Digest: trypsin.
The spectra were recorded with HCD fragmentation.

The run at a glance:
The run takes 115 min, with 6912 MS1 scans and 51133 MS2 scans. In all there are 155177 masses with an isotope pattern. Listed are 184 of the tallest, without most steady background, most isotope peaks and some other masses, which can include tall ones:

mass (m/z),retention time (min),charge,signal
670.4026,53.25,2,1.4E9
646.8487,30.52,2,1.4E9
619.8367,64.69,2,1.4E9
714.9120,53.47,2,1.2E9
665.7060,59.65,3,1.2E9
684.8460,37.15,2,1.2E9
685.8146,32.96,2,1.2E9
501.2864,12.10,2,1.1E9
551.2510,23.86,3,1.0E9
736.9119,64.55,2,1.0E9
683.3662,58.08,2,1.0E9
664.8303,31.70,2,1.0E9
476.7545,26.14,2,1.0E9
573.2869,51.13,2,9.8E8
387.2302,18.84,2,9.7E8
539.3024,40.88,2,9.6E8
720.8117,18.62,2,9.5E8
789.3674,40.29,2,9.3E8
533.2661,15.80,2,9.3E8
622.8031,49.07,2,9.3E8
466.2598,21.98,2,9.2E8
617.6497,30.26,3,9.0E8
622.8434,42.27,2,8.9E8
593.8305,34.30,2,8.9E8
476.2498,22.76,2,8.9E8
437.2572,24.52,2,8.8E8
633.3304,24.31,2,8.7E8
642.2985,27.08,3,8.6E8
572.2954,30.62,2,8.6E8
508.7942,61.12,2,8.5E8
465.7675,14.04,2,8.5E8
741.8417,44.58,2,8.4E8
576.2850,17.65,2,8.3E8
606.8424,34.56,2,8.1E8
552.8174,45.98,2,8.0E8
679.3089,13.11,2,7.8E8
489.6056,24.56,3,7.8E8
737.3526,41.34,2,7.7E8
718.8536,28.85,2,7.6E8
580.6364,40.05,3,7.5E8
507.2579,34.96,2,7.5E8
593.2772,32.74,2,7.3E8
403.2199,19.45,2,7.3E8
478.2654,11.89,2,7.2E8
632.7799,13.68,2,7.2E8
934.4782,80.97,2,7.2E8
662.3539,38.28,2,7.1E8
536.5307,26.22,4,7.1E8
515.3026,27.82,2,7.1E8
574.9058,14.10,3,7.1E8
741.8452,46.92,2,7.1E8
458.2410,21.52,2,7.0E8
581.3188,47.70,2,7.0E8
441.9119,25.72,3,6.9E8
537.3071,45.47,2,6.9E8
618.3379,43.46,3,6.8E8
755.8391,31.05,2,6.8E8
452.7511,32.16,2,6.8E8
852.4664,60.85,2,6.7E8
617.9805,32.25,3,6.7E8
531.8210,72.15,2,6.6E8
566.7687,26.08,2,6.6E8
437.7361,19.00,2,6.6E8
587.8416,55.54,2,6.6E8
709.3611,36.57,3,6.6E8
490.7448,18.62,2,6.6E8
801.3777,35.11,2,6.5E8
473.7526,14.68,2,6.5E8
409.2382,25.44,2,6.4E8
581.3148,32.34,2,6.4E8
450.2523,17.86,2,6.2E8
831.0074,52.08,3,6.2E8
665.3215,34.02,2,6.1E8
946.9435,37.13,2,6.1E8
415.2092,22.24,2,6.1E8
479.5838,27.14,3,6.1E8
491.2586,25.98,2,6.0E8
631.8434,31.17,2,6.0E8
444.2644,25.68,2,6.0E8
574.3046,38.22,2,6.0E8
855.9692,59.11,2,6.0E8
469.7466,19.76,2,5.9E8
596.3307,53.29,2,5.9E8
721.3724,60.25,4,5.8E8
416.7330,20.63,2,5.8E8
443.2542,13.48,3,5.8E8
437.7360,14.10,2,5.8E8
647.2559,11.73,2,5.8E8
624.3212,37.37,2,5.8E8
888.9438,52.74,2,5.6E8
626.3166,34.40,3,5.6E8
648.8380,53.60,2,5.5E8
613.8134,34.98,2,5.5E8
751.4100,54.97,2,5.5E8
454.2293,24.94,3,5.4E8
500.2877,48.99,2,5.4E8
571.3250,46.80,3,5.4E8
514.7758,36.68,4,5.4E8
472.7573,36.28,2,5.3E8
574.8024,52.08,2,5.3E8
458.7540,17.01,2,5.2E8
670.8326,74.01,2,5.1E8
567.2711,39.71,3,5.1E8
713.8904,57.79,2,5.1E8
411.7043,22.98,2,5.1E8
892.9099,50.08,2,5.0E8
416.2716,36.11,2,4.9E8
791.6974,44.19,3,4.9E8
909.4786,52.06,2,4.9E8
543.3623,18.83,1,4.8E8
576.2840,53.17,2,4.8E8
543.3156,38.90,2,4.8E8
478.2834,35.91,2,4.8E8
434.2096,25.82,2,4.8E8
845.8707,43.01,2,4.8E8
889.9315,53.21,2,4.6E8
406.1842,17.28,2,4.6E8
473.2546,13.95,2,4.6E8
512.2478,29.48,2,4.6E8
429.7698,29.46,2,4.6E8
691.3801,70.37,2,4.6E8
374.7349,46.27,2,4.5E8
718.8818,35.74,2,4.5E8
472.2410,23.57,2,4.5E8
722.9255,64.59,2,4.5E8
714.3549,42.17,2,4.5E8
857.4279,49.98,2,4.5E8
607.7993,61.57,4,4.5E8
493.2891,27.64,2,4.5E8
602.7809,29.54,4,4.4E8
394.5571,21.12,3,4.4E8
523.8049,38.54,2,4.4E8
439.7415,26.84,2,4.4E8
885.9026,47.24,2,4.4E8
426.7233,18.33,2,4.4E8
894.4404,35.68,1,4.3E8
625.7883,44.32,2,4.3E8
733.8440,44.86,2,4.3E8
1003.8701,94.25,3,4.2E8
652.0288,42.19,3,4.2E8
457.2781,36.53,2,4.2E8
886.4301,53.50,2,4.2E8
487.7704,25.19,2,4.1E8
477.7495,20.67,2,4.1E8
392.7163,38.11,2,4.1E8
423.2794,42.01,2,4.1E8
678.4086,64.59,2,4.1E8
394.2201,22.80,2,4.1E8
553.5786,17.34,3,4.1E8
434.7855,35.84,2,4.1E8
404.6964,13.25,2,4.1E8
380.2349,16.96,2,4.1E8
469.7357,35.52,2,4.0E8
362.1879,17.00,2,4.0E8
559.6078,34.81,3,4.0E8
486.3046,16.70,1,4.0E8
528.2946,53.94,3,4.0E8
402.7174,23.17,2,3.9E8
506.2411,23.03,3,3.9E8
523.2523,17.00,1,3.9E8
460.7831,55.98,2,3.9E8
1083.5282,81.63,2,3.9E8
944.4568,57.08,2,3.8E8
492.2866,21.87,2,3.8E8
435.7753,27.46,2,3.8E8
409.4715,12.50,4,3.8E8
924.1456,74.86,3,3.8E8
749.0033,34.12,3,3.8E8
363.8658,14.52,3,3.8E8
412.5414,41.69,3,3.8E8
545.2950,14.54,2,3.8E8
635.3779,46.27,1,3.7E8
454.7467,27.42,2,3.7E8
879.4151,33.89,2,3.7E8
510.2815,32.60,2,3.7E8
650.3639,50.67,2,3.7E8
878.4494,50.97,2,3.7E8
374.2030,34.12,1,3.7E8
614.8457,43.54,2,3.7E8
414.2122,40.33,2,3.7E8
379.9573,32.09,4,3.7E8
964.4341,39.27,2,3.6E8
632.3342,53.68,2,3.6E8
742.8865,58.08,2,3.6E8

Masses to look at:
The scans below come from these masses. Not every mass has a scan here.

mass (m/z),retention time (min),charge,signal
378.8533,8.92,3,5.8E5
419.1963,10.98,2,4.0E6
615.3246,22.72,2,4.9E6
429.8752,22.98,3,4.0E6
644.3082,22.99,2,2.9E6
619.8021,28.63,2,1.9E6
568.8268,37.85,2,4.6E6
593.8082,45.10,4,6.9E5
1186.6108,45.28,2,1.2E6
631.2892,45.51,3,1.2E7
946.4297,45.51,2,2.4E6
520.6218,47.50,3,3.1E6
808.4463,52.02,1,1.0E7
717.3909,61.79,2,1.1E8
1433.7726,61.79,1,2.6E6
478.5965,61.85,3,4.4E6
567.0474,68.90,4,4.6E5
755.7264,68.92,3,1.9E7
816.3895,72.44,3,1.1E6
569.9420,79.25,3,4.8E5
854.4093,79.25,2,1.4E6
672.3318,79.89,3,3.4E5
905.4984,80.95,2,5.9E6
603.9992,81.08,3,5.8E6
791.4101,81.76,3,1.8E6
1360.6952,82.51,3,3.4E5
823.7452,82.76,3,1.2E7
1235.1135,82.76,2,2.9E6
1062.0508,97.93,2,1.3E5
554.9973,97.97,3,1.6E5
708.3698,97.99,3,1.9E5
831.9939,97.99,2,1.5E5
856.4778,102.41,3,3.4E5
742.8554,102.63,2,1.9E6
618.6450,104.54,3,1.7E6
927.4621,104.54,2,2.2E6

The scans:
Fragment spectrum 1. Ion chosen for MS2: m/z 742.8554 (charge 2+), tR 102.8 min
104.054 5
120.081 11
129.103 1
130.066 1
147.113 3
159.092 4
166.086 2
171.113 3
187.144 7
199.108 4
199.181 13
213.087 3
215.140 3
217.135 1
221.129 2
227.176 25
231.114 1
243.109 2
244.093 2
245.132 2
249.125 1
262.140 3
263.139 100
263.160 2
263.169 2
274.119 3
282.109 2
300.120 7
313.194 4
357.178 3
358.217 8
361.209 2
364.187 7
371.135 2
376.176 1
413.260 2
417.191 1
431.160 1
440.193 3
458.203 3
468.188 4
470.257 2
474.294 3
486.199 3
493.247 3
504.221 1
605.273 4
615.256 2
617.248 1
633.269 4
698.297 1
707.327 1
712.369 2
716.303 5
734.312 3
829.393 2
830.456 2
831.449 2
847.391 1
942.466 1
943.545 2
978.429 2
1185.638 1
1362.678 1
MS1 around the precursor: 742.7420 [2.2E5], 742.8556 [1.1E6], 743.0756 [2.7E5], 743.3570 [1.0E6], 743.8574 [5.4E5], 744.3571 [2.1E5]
Rank 1: no confident match

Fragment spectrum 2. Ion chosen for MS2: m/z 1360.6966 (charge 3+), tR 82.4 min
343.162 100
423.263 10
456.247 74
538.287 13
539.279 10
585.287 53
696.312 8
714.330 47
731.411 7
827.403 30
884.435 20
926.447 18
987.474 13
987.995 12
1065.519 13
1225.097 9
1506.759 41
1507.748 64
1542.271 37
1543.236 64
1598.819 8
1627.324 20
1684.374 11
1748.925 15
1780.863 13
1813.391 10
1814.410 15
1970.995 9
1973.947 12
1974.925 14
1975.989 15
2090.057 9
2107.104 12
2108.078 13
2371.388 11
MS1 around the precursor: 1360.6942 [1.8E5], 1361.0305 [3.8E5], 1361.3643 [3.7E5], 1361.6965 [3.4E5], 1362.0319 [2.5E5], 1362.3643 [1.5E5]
Rank 1: [Acetyl]-SAAALEEIGIAPLQENTSLRPPPLPATC[Carbamidomethyl]VDVSSDDYIK
Confidence: fairly confident
Annotated peaks:
b4 343.162
b5 456.247
b6 585.287
b7 714.330
y27^2 1506.759
y28^2 1542.271
b8 827.403
b31^2 1627.324
b9 884.435
y8 926.447
y37^2 1975.989
y19^2 1065.519
y18^2 987.474
y4 538.287
b20 2107.104
y18 1973.947
y3 423.263
b20-NH3 2090.057
y29^2 1598.819
b7-H2O 696.312

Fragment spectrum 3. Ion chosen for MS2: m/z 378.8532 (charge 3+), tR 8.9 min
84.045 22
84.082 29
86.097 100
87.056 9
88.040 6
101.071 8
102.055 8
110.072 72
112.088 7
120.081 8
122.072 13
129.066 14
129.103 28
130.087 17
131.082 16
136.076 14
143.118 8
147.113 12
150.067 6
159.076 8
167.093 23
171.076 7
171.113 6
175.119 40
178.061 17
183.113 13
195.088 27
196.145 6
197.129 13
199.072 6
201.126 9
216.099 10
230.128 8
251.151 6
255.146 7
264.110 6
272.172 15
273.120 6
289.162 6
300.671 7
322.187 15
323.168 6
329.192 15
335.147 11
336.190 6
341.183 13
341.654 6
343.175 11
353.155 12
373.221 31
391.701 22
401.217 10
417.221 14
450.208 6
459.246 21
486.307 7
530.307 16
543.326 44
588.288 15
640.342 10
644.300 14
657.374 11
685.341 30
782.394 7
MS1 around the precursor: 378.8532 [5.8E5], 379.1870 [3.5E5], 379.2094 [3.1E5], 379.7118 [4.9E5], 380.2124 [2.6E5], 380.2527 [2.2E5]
Rank 1: GHSAPPEHFR
Confidence: confident
Annotated peaks:
imm. H 110.072
y1 175.119
y5 685.341
b2 195.088
a2 167.093
imm. E-H2O 84.045
y6^2 391.701
y3 459.246
y4 588.288
y2 322.187
b4 353.155
y5^2 343.175
b4-H2O 335.147
imm. F 120.081
y3^2 230.128
imm. E 102.055
y6 782.394
imm. R-NH3 112.088
b5 450.208
b3-H2O 264.110
Looks chimeric with: TNGITPR, charge 2, m/z 379.71; its peaks: b2 216.099, y2 272.172, b3 273.120, y3 373.221, y4 486.307, y5 543.326

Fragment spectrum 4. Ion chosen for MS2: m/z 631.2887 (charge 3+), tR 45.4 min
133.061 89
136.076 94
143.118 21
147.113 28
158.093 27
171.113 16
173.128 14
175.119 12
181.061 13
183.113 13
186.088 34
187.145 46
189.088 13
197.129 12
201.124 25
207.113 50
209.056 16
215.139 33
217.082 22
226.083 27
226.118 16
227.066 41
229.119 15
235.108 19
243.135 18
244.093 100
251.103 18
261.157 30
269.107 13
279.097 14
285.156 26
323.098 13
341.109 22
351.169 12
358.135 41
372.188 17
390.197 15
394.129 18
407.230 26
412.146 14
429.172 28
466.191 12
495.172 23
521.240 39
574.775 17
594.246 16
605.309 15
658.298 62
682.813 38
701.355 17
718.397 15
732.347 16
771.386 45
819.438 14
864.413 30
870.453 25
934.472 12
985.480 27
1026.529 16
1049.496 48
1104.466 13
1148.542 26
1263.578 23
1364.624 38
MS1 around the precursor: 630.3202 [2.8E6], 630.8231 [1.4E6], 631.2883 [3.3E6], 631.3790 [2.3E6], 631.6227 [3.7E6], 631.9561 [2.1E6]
Rank 1: DQNAVTDYDVLHMENK
Confidence: confident
Annotated peaks:
b2 244.093
imm. Y 136.076
y5 658.298
y6 771.386
b2-NH3 227.066
b3 358.135
y4 521.240
y11^2 682.813
y11 1364.624
NA internal 186.088
y2 261.157
b4 429.172
y1 147.113
y8 985.480
b2-H2O 226.083
NA-CO internal 158.093
NAV internal 285.156
y9 1148.542
y7 870.453
VT internal 201.124
y10 1263.578
TDYD internal 495.172
b3-NH3 341.109
TD internal 217.082
AV-CO internal 143.118
DYD internal 394.129
DY-CO internal 251.103
y3-H2O 372.188
y9^2 574.775
y12^2 732.347
AV internal 171.113
y3 390.197
DY internal 279.097
VT-CO internal 173.128
b4-NH3 412.146
TD-CO internal 189.088
HM internal 269.107
VT-H2O internal 183.113

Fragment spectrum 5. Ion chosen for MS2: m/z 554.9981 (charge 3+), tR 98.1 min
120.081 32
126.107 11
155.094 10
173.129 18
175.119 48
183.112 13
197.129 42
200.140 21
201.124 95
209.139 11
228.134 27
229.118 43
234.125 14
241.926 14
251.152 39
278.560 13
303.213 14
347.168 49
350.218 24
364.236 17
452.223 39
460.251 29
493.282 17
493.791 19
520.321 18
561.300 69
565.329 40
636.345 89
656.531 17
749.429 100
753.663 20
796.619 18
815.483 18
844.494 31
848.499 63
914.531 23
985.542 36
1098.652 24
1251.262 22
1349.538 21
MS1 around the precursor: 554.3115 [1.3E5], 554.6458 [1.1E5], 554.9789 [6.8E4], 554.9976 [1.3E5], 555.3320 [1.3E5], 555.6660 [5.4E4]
Rank 1: [Gln->pyro-Glu]-QLLNILHVIALYNR
Confidence: confident
Annotated peaks:
y6 749.429
y5 636.345
y7 848.499
y1 175.119
a2 197.129
b5 565.329
y3 452.223
y8 985.542
LN internal 228.134
b10 1098.652
LHV internal 350.218
b8 914.531
LN-CO internal 200.140
b7 815.483
ILH internal 364.236
y8^2 493.282

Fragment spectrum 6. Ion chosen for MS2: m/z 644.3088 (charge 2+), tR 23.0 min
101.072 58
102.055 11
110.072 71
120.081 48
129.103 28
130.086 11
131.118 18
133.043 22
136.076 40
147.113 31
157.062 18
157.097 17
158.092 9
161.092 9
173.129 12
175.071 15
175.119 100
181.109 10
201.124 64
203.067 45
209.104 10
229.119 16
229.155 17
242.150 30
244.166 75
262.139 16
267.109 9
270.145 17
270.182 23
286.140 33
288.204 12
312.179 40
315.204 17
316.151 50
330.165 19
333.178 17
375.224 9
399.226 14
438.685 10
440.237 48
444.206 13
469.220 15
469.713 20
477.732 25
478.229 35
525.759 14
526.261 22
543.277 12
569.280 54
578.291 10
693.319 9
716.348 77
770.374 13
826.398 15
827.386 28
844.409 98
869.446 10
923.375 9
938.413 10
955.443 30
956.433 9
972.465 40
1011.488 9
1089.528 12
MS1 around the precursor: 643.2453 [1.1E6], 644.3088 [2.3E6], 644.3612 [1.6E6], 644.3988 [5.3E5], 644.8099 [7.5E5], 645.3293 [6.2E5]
Rank 1: SDLQQFEQHR
Confidence: confident
Annotated peaks:
y1 175.119
y6 844.409
y5 716.348
imm. H 110.072
DL-CO internal 201.124
imm. Q 101.072
y4 569.280
b3 316.151
imm. F 120.081
y3 440.237
b2 203.067
y7 972.465
y2 312.179
LQ internal 242.150
y7-NH3 955.443
y6-NH3 827.386
y7-H2O^2 477.732
DL internal 229.119
a2 175.071
y6-H2O 826.398
b4 444.206
y8^2 543.277
imm. E 102.055
y1-NH3 158.092

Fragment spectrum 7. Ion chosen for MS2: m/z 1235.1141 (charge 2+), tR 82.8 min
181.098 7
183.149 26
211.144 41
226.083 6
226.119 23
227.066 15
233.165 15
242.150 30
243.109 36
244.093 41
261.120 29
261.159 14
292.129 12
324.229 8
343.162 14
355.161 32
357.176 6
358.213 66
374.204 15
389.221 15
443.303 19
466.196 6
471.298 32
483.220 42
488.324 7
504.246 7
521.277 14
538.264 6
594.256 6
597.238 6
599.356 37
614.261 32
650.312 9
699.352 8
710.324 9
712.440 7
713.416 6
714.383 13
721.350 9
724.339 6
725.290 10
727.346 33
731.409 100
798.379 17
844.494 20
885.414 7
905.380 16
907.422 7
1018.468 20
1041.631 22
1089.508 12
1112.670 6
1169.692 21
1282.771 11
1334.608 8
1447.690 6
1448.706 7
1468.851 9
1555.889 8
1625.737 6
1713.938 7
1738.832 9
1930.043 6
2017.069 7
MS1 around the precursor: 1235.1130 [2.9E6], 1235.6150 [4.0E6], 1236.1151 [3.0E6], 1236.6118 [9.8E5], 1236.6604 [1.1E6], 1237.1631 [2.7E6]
Rank 1: YQPQEQMIASSYAQLPLFLQN
Confidence: fairly confident
Annotated peaks:
y6 731.409
PLF internal 358.213
QPQE internal 483.220
y2-NH3 244.093
PLFLQ internal 599.356
y2-H2O 243.109
PQEQMI internal 727.346
PQE internal 355.161
PQEQM internal 614.261
LPLF internal 471.298
y2 261.120
b8 1018.468
y7 844.494
b7 905.380
y3 374.204
FLQ internal 389.221
y4 521.277
y6-NH3 714.383
b2 292.129
b9 1089.508
LPL internal 324.229
y4-NH3 504.246
b14 1625.737
y3-NH3 357.176

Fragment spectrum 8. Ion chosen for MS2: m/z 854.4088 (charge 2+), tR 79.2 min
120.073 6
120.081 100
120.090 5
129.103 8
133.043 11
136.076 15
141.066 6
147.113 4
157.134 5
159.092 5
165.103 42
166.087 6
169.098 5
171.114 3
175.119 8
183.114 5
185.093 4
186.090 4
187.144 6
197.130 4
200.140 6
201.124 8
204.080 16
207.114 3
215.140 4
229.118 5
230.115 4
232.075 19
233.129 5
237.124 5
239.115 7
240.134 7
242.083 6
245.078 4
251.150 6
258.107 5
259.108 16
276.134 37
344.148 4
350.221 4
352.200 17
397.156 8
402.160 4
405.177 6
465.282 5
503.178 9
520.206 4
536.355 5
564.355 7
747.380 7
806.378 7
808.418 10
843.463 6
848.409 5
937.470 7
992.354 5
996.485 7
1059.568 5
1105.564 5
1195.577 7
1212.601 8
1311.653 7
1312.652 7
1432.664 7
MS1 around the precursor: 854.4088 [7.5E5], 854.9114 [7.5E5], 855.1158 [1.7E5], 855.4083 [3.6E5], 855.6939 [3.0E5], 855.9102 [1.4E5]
Rank 1: FQEDEVLTHLVC[Carbamidomethyl]AF
Confidence: confident
Annotated peaks:
imm. F 120.081
b2 276.134
LTH internal 352.200
b2-NH3 259.108
imm. C(cam) 133.043
b4-NH3 503.178
b10 1212.601
y3 397.156
b11 M+1 1312.652
b11 1311.653
y12 1432.664
b10-NH3 1195.577
b3 405.177
y1 166.087
LTHL internal 465.282
y2 237.124
y9 1059.568
HLV internal 350.221
b4 520.206
DEV internal 344.148

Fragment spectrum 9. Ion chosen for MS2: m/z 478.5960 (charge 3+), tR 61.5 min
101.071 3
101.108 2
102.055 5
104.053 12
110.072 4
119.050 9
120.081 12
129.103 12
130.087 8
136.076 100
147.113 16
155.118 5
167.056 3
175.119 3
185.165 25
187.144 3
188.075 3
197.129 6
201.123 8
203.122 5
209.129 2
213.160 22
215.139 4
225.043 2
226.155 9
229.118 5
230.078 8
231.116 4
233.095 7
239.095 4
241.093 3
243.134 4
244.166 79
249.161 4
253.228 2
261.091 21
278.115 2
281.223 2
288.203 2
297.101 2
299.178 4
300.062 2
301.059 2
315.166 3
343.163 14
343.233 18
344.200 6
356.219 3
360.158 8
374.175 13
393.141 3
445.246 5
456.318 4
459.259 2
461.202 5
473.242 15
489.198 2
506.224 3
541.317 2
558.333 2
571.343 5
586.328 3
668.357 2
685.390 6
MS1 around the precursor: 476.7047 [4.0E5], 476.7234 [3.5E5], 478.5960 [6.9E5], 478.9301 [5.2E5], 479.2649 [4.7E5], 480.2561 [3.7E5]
Rank 1: IVMELYNDIVPK
Confidence: confident
Annotated peaks:
imm. Y 136.076
y2 244.166
a2 185.165
b2 213.160
ME internal 261.091
y3 343.233
y1 147.113
b4 473.242
NDI internal 343.163
MEL internal 374.175
imm. M 104.053
y1-H2O 129.103
y2-H2O 226.155
y1-NH3 130.087
VME internal 360.158
ND internal 230.078
DI-CO internal 201.123
ME-CO internal 233.095
b3 344.200
y6 685.390
VP internal 197.129
imm. E 102.055
DI internal 229.118
VM-CO internal 203.122
y5 571.343
a4 445.246
VM internal 231.116
EL-CO internal 215.139
y4 456.318
EL internal 243.134
YND internal 393.141
LYND internal 506.224
b5 586.328
YN internal 278.115
y6-NH3 668.357
a5 558.333
imm. K 101.108

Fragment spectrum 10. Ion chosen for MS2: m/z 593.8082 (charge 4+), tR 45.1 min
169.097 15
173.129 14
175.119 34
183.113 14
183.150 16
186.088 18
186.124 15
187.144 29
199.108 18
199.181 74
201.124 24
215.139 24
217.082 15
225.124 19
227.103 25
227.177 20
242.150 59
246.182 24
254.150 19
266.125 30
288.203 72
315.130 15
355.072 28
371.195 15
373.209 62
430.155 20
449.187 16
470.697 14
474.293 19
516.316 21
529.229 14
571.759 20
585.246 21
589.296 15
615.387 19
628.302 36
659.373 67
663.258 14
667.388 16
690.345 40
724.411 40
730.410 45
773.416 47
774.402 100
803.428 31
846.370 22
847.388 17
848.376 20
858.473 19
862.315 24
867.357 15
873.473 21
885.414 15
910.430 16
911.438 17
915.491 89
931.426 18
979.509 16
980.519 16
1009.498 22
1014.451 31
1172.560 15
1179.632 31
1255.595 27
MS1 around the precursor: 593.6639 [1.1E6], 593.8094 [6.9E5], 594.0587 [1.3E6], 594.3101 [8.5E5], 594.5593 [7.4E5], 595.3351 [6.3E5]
Rank 1: LQESEVHSVYTLNVNGQEVVK
Confidence: confident
Annotated peaks:
y6 659.373
b2 242.150
y7 773.416
b11-H2O^2 628.302
b11-H2O 1255.595
y2 246.182
b9 1009.498
y4 474.293
b2-NH3 225.124
b8 M+1 911.438
b8 910.430
GQE internal 315.130
b3 371.195
b10 1172.560
y3^2 173.129

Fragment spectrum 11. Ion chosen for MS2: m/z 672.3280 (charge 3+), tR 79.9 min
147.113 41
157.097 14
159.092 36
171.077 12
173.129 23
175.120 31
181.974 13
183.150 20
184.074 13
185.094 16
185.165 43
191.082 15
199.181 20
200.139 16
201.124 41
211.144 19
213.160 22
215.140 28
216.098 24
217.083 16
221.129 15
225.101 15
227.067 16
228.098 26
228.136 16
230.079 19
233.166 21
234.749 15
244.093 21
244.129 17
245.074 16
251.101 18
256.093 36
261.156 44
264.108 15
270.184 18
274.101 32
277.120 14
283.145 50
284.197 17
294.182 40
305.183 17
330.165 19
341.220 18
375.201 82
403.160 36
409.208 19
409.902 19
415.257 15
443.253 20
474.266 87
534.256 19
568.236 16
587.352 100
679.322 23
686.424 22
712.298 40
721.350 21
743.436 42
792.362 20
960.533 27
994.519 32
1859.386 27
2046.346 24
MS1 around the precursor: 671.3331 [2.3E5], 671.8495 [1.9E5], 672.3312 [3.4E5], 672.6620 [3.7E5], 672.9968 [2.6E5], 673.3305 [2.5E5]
Rank 1: unidentified

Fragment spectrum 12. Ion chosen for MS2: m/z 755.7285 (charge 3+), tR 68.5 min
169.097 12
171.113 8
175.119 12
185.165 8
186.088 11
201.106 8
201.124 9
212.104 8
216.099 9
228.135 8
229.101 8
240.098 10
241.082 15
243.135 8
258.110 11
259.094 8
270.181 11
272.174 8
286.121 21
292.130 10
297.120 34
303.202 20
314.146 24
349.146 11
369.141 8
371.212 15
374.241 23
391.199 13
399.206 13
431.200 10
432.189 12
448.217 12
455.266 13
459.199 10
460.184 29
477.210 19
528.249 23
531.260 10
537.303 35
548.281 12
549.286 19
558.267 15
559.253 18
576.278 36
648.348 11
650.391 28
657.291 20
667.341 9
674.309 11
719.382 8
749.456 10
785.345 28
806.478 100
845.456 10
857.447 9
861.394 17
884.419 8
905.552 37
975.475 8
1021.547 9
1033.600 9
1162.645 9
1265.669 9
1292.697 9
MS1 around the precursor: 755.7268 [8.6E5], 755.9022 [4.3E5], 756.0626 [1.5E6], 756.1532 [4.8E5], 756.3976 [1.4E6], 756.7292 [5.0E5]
Rank 1: QGQYVPMGIEEQVGVIYAGVK
Confidence: confident
Annotated peaks:
y8 806.478
y9 905.552
b5 576.278
y5 537.303
b3-NH3 297.120
b4-NH3 460.184
y6 650.391
b3 314.146
PMGIE internal 528.249
y4 374.241
PMG internal 286.121
PMGIEE internal 657.291
y3 303.202
b4 477.210
b5-NH3 559.253
b8 861.394
EE-H2O internal 241.082
b5-H2O 558.267
PMGI internal 399.206
QYV internal 391.199
GQYV internal 448.217
a5 548.281
EQ internal 258.110
GVI internal 270.181
b2 186.088
y7 749.456
MGIE internal 431.200
EQ-H2O internal 240.098
y16^2 845.456
b4-H2O 459.199
QY internal 292.130
y11 1162.645
y10 1033.600
EE internal 259.094
PM-CO internal 201.106
IE internal 243.135
GI internal 171.113
QV internal 228.135
PM internal 229.101

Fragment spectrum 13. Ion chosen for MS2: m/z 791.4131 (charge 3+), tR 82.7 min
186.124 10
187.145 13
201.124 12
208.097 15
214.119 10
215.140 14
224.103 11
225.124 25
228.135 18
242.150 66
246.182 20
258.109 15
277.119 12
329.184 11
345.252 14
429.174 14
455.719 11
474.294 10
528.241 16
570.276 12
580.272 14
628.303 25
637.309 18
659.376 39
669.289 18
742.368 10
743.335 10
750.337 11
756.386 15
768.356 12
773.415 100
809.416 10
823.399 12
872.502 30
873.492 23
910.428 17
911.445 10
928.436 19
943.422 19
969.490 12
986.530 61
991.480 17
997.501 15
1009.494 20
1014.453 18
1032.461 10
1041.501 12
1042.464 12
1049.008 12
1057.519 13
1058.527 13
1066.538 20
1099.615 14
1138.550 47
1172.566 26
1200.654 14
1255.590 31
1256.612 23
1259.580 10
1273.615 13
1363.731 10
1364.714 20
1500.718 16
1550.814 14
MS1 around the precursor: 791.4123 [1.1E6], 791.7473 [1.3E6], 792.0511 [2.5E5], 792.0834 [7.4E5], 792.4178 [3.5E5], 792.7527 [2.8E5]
Same neutral mass as scan 10, at another charge, but 38 min later. Shared peaks include that scan's b2, b8, b9, b10, y2, y4, y6 and y7.
Rank 1: LQESEVHSVYTLNVNGQEVVK
Confidence: confident
Annotated peaks:
y7 773.415
b2 242.150
y9 986.530
y6 659.376
b11-H2O 1255.590
b10 1172.566
b2-NH3 225.124
b11-H2O^2 628.303
b9 1009.494
y2 246.182
LN internal 228.135
b11^2 637.309
b8 910.428
b9-H2O 991.480
b13 1500.718
QE internal 258.109
y7-NH3 756.386
NGQE internal 429.174
y11 1200.654
y10 1099.615
y3 345.252
TL internal 215.140
TL-CO internal 187.145
b11 1273.615
y19-NH3^2 1057.519
y9-NH3 969.490
b7 823.399
TLN internal 329.184
b8^2 455.719
NV-CO internal 186.124
y12 1363.731
y4 474.294
NV internal 214.119
b13-NH3^2 742.368

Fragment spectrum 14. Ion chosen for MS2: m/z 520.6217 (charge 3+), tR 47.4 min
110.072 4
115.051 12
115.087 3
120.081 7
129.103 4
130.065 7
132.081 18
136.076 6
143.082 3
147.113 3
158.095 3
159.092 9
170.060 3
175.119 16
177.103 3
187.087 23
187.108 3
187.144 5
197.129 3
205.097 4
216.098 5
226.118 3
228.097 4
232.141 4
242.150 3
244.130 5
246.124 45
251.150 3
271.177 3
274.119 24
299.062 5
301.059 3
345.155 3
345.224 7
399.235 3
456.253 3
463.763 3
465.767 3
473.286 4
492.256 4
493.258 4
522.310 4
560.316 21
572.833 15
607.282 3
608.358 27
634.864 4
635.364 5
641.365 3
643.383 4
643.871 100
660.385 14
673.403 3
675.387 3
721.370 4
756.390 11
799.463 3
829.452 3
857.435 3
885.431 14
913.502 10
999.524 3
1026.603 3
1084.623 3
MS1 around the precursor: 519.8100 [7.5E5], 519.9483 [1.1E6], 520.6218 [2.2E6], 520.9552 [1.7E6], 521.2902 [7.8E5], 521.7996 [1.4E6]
Rank 1: SWAATINRPFQIR
Confidence: confident
Annotated peaks:
y11^2 643.871
a2 246.124
y10^2 608.358
b2 274.119
y1 175.119
y9^2 572.833
y5 660.385
y7-NH3 913.502
imm. W 159.092
imm. F 120.081
y11-NH3^2 635.364
AAT internal 244.130
y8^2 522.310
y11-H2O^2 634.864
y1-NH3 158.095
b3 345.155
y3-NH3 399.235
AA-CO internal 115.087
AAT-H2O internal 226.118
AA internal 143.082
QI internal 242.150
y7^2 465.767
y6-NH3 799.463
y2-NH3 271.177

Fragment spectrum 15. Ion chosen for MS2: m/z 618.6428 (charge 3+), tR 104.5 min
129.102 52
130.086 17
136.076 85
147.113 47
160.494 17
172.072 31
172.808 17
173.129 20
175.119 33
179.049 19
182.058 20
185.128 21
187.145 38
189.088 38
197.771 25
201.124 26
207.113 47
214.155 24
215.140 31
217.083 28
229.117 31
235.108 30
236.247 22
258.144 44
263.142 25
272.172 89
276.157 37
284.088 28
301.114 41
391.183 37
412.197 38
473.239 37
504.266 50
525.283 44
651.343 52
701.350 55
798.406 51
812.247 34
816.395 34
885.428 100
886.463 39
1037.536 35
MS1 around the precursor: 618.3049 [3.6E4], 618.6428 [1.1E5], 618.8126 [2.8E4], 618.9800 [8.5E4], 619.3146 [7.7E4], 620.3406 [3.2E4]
Rank 1: NGELAEELLSFFLDEK
Confidence: confident
Annotated peaks:
y7 885.428
y1-H2O 129.102
y5 651.343
y6 798.406
y4 504.266
y1 147.113
y2-H2O 258.144
b3 301.114
y3 391.183
y2 276.157
b2 172.072
b3-NH3 284.088
y1-NH3 130.086

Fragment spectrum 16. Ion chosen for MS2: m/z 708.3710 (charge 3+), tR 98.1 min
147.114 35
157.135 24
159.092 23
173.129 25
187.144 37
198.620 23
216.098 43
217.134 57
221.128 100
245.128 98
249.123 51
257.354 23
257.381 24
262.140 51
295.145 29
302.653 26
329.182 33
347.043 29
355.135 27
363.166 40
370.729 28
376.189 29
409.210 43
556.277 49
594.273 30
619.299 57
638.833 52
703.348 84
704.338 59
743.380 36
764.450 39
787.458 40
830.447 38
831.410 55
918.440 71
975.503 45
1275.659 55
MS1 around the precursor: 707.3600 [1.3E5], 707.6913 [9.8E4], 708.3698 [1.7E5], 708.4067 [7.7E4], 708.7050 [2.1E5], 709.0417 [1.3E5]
Rank 1: TFTLNLSAPFISQFFFDK
Confidence: confident
Annotated peaks:
a2 221.128
y5 703.348
y7 918.440
y10 1275.659
y6 831.410
b2 249.123
y2 262.140
y4 556.277
y3 409.210
SQF internal 363.166
b8-H2O 830.447
y1 147.114
TLN internal 329.182

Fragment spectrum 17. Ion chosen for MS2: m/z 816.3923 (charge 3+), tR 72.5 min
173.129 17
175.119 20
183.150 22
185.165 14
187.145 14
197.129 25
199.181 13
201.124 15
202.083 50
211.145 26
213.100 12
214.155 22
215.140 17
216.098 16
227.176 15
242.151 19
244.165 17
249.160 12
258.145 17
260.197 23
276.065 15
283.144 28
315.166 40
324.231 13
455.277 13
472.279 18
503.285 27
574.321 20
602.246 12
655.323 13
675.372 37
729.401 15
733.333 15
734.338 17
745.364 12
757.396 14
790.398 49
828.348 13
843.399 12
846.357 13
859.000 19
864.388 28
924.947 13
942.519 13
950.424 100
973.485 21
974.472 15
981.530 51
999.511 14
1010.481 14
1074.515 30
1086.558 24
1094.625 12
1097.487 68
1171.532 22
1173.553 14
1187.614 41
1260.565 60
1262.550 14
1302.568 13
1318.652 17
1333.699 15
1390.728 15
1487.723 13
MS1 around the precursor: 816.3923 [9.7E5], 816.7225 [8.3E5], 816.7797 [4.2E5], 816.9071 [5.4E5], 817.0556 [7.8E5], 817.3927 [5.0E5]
Rank 1: LSQSTTDMPLIYFC[Carbamidomethyl]DTANEIK
Confidence: confident
Annotated peaks:
y8 950.424
y9 1097.487
y10 1260.565
y7 790.398
b11 1187.614
y6 675.372
b10 1074.515
b8 864.388
y4 503.285
y2 260.197
y5 574.321
a2 173.129
b7 733.333
b2 201.124
b8-H2O 846.357
PLI internal 324.231

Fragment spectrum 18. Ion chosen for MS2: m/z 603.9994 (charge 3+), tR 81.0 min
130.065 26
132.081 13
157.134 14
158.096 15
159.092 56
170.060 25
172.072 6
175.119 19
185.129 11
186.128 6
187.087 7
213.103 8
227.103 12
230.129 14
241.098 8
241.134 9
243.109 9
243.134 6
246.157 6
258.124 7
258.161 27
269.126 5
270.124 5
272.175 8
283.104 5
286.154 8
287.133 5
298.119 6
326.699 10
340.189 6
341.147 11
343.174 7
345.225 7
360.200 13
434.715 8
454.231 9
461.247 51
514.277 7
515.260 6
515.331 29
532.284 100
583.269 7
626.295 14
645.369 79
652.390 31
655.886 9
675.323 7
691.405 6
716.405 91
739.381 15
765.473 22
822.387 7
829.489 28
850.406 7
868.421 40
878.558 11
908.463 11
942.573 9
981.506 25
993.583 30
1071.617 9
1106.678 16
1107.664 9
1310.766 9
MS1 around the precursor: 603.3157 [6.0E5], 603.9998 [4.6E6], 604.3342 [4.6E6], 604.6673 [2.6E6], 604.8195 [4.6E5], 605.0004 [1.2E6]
Rank 1: WVGGPEIELLAIATNAR
Confidence: confident
Annotated peaks:
y5 532.284
y7 716.405
y6 645.369
imm. W 159.092
y4 461.247
b8 868.421
y8 829.489
a2 258.161
b9 981.506
y1 175.119
b7 739.381
b6 626.295
LA-CO internal 157.134
y3 360.200
PE internal 227.103
LA internal 185.129
GGPE internal 341.147
y10 1071.617
y9 942.573
b2 286.154
b3 343.174
y5-H2O 514.277
b8-H2O 850.406
y2 246.157
y5-NH3 515.260
PEI internal 340.189
EI internal 243.134
ATN internal 287.133
ATN-H2O internal 269.126
Looks chimeric with: WAGNAGFIDILHGIGLR, charge 3, m/z 604.00; its peaks: b2 258.124, y3 345.225, y5 515.331, y6 652.390, y7 765.473, y8 878.558, y9 993.583, y12 1310.766

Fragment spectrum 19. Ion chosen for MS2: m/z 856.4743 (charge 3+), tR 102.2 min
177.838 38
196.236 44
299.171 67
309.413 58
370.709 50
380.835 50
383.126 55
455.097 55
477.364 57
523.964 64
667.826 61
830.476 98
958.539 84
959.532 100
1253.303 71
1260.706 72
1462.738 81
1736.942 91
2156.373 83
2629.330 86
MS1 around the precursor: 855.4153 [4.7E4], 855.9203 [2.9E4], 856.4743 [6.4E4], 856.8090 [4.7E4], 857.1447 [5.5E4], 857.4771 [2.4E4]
Rank 1: ALNVLDNVLDQLTSIQINSLVER
Confidence: tentative
Annotated peaks:
y7 830.476
y8 958.539
b3 299.171

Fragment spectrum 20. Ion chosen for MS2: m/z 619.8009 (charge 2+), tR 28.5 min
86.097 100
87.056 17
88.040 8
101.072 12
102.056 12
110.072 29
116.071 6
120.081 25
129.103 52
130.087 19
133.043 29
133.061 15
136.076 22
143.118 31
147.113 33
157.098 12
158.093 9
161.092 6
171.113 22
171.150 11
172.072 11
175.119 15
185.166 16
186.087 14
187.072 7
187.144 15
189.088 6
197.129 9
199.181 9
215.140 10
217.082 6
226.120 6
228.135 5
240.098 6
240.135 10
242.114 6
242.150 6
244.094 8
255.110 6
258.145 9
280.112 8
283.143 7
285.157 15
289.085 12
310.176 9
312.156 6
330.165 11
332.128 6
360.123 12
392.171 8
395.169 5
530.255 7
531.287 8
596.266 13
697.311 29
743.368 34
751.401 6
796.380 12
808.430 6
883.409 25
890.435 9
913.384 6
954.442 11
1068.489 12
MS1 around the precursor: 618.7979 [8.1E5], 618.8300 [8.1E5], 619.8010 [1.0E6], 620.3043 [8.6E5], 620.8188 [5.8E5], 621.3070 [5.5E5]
Rank 1: AVNASVTGFGC[Carbamidomethyl]R
Confidence: confident
Annotated peaks:
a2 143.118
y6 697.311
imm. C(cam) 133.043
y8 883.409
imm. F 120.081
b2 171.113
imm. N 87.056
y1 175.119
b3 285.157
y5 596.266
y10 1068.489
y7 796.380
y9 954.442
ASV-H2O internal 240.135
ASV internal 258.145
y1-NH3 158.093
y3 392.171

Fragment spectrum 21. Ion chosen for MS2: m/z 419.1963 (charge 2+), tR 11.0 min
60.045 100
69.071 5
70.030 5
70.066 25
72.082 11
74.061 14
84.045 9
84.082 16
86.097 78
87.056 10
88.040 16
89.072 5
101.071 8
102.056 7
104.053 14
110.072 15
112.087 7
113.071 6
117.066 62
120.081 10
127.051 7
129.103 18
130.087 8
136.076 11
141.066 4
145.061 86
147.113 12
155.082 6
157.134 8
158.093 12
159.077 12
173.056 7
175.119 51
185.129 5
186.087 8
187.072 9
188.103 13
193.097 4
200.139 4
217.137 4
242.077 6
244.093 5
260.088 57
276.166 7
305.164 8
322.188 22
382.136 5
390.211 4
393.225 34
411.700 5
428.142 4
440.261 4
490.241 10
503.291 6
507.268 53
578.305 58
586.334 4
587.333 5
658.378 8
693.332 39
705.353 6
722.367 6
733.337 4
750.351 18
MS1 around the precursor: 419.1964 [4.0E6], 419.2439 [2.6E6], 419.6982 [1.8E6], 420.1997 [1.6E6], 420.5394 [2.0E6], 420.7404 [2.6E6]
Rank 1: SGDANAFR
Confidence: confident
Annotated peaks:
a1 60.045
b2 145.061
a2 117.066
y5 578.305
b3 260.088
y4 507.268
y1 175.119
y6 693.332
y3 393.225
y2 322.188
y7 750.351
imm. D 88.040
y1-NH3 158.093
DA-CO internal 159.077
y4-NH3 490.241
imm. N 87.056
imm. F 120.081
DA internal 187.072
y2-NH3 305.164
AN internal 186.087
b2-H2O 127.051
imm. R-NH3 112.087
GD internal 173.056
b3-H2O 242.077
GDA internal 244.093
b5-NH3 428.142

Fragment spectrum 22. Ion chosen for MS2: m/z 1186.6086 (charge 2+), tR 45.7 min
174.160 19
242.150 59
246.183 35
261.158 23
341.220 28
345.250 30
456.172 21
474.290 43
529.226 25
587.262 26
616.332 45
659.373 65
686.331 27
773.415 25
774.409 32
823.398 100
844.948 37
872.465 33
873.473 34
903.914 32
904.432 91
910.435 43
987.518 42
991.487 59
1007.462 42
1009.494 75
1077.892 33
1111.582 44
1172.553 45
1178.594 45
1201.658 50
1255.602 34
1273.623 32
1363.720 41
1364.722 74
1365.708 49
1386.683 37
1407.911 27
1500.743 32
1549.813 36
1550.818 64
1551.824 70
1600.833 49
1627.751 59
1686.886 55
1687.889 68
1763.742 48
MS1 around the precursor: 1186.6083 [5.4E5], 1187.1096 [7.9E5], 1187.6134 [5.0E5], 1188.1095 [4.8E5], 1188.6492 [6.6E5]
The same neutral mass as scan 10, at another charge. Recurring here: scan 10's b2, b8, b9, b10, y2, y4, y6 and y7.
Rank 1: LQESEVHSVYTLNVNGQEVVK
Confidence: confident
Annotated peaks:
b7 823.398
b9 1009.494
y14 M+2 1551.824
y15 M+1 1687.889
y6 659.373
y14 M+1 1550.818
b2 242.150
b9-H2O 991.487
y15 1686.886
b10 1172.553
b8 910.435
y4 474.290
y12 1363.720
b12 1386.683
y14 1549.813
y2 246.183
b11-H2O 1255.602
b11 1273.623
b13 1500.743
y3 345.250
b6 686.331
b5 587.262
y7 773.415

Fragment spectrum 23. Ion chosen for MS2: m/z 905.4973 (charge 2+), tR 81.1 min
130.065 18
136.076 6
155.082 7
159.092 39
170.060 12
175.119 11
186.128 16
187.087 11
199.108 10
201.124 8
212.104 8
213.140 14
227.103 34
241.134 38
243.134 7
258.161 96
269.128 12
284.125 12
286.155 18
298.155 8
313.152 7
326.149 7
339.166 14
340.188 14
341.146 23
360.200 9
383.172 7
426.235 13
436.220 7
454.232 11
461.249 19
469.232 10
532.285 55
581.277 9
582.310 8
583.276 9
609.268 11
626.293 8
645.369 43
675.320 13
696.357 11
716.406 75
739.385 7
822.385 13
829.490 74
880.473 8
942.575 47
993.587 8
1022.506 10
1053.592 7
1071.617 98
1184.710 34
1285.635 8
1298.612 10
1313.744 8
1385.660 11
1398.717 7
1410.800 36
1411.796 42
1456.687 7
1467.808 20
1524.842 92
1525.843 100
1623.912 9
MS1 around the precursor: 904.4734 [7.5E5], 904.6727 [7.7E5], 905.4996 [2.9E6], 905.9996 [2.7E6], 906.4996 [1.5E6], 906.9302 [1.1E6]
Same neutral mass as scan 18, in a different charge state and at about the same time. Recurring here: scan 18's y3, y4, y5, y6, y7, y8, y9 and y10.
Rank 1: WVGGPEIELLAIATNAR
Confidence: confident
Annotated peaks:
y15 M+1 1525.843
y10 1071.617
a2 258.161
y15 1524.842
y7 716.406
y8 829.490
y5 532.285
y9 942.575
y6 645.369
y13 M+1 1411.796
imm. W 159.092
y13 1410.800
y11 1184.710
PE internal 227.103
GGPE internal 341.146
y14 1467.808
y4 461.249
b2 286.155
PEI internal 340.188
GPE internal 284.125
y1 175.119
PEIE internal 469.232
PE-CO internal 199.108
y16 1623.912
y3 360.200
b6 626.293
y12 1313.744
GGP internal 212.104
EI internal 243.134
GP internal 155.082
b7 739.385

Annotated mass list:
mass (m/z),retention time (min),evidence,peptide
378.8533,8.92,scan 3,GHSAPPEHFR
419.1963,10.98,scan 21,SGDANAFR
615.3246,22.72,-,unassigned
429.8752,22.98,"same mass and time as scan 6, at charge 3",SDLQQFEQHR
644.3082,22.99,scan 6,SDLQQFEQHR
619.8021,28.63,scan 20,AVNASVTGFGC[Carbamidomethyl]R
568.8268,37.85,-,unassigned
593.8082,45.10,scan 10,LQESEVHSVYTLNVNGQEVVK
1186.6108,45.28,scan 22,LQESEVHSVYTLNVNGQEVVK
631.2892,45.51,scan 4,DQNAVTDYDVLHMENK
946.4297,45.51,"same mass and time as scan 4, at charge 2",DQNAVTDYDVLHMENK
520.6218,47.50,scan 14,SWAATINRPFQIR
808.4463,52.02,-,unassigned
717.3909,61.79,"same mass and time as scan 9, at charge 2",IVMELYNDIVPK
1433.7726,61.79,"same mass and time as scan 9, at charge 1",IVMELYNDIVPK
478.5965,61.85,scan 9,IVMELYNDIVPK
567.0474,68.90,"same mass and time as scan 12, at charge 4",QGQYVPMGIEEQVGVIYAGVK
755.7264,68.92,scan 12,QGQYVPMGIEEQVGVIYAGVK
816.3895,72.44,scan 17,LSQSTTDMPLIYFC[Carbamidomethyl]DTANEIK
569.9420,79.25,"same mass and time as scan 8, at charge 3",FQEDEVLTHLVC[Carbamidomethyl]AF
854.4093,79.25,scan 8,FQEDEVLTHLVC[Carbamidomethyl]AF
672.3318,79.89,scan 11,unassigned
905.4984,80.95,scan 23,WVGGPEIELLAIATNAR
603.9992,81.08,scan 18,WVGGPEIELLAIATNAR
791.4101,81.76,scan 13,LQESEVHSVYTLNVNGQEVVK
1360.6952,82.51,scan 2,[Acetyl]-SAAALEEIGIAPLQENTSLRPPPLPATC[Carbamidomethyl]VDVSSDDYIK
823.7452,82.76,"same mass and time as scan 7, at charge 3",YQPQEQMIASSYAQLPLFLQN
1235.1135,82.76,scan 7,YQPQEQMIASSYAQLPLFLQN
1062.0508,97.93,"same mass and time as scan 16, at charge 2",TFTLNLSAPFISQFFFDK
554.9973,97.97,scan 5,[Gln->pyro-Glu]-QLLNILHVIALYNR
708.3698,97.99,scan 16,TFTLNLSAPFISQFFFDK
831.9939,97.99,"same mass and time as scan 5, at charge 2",[Gln->pyro-Glu]-QLLNILHVIALYNR
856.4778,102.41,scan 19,ALNVLDNVLDQLTSIQINSLVER (uncertain)
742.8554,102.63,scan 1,unassigned
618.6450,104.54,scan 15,NGELAEELLSFFLDEK
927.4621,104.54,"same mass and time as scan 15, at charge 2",NGELAEELLSFFLDEK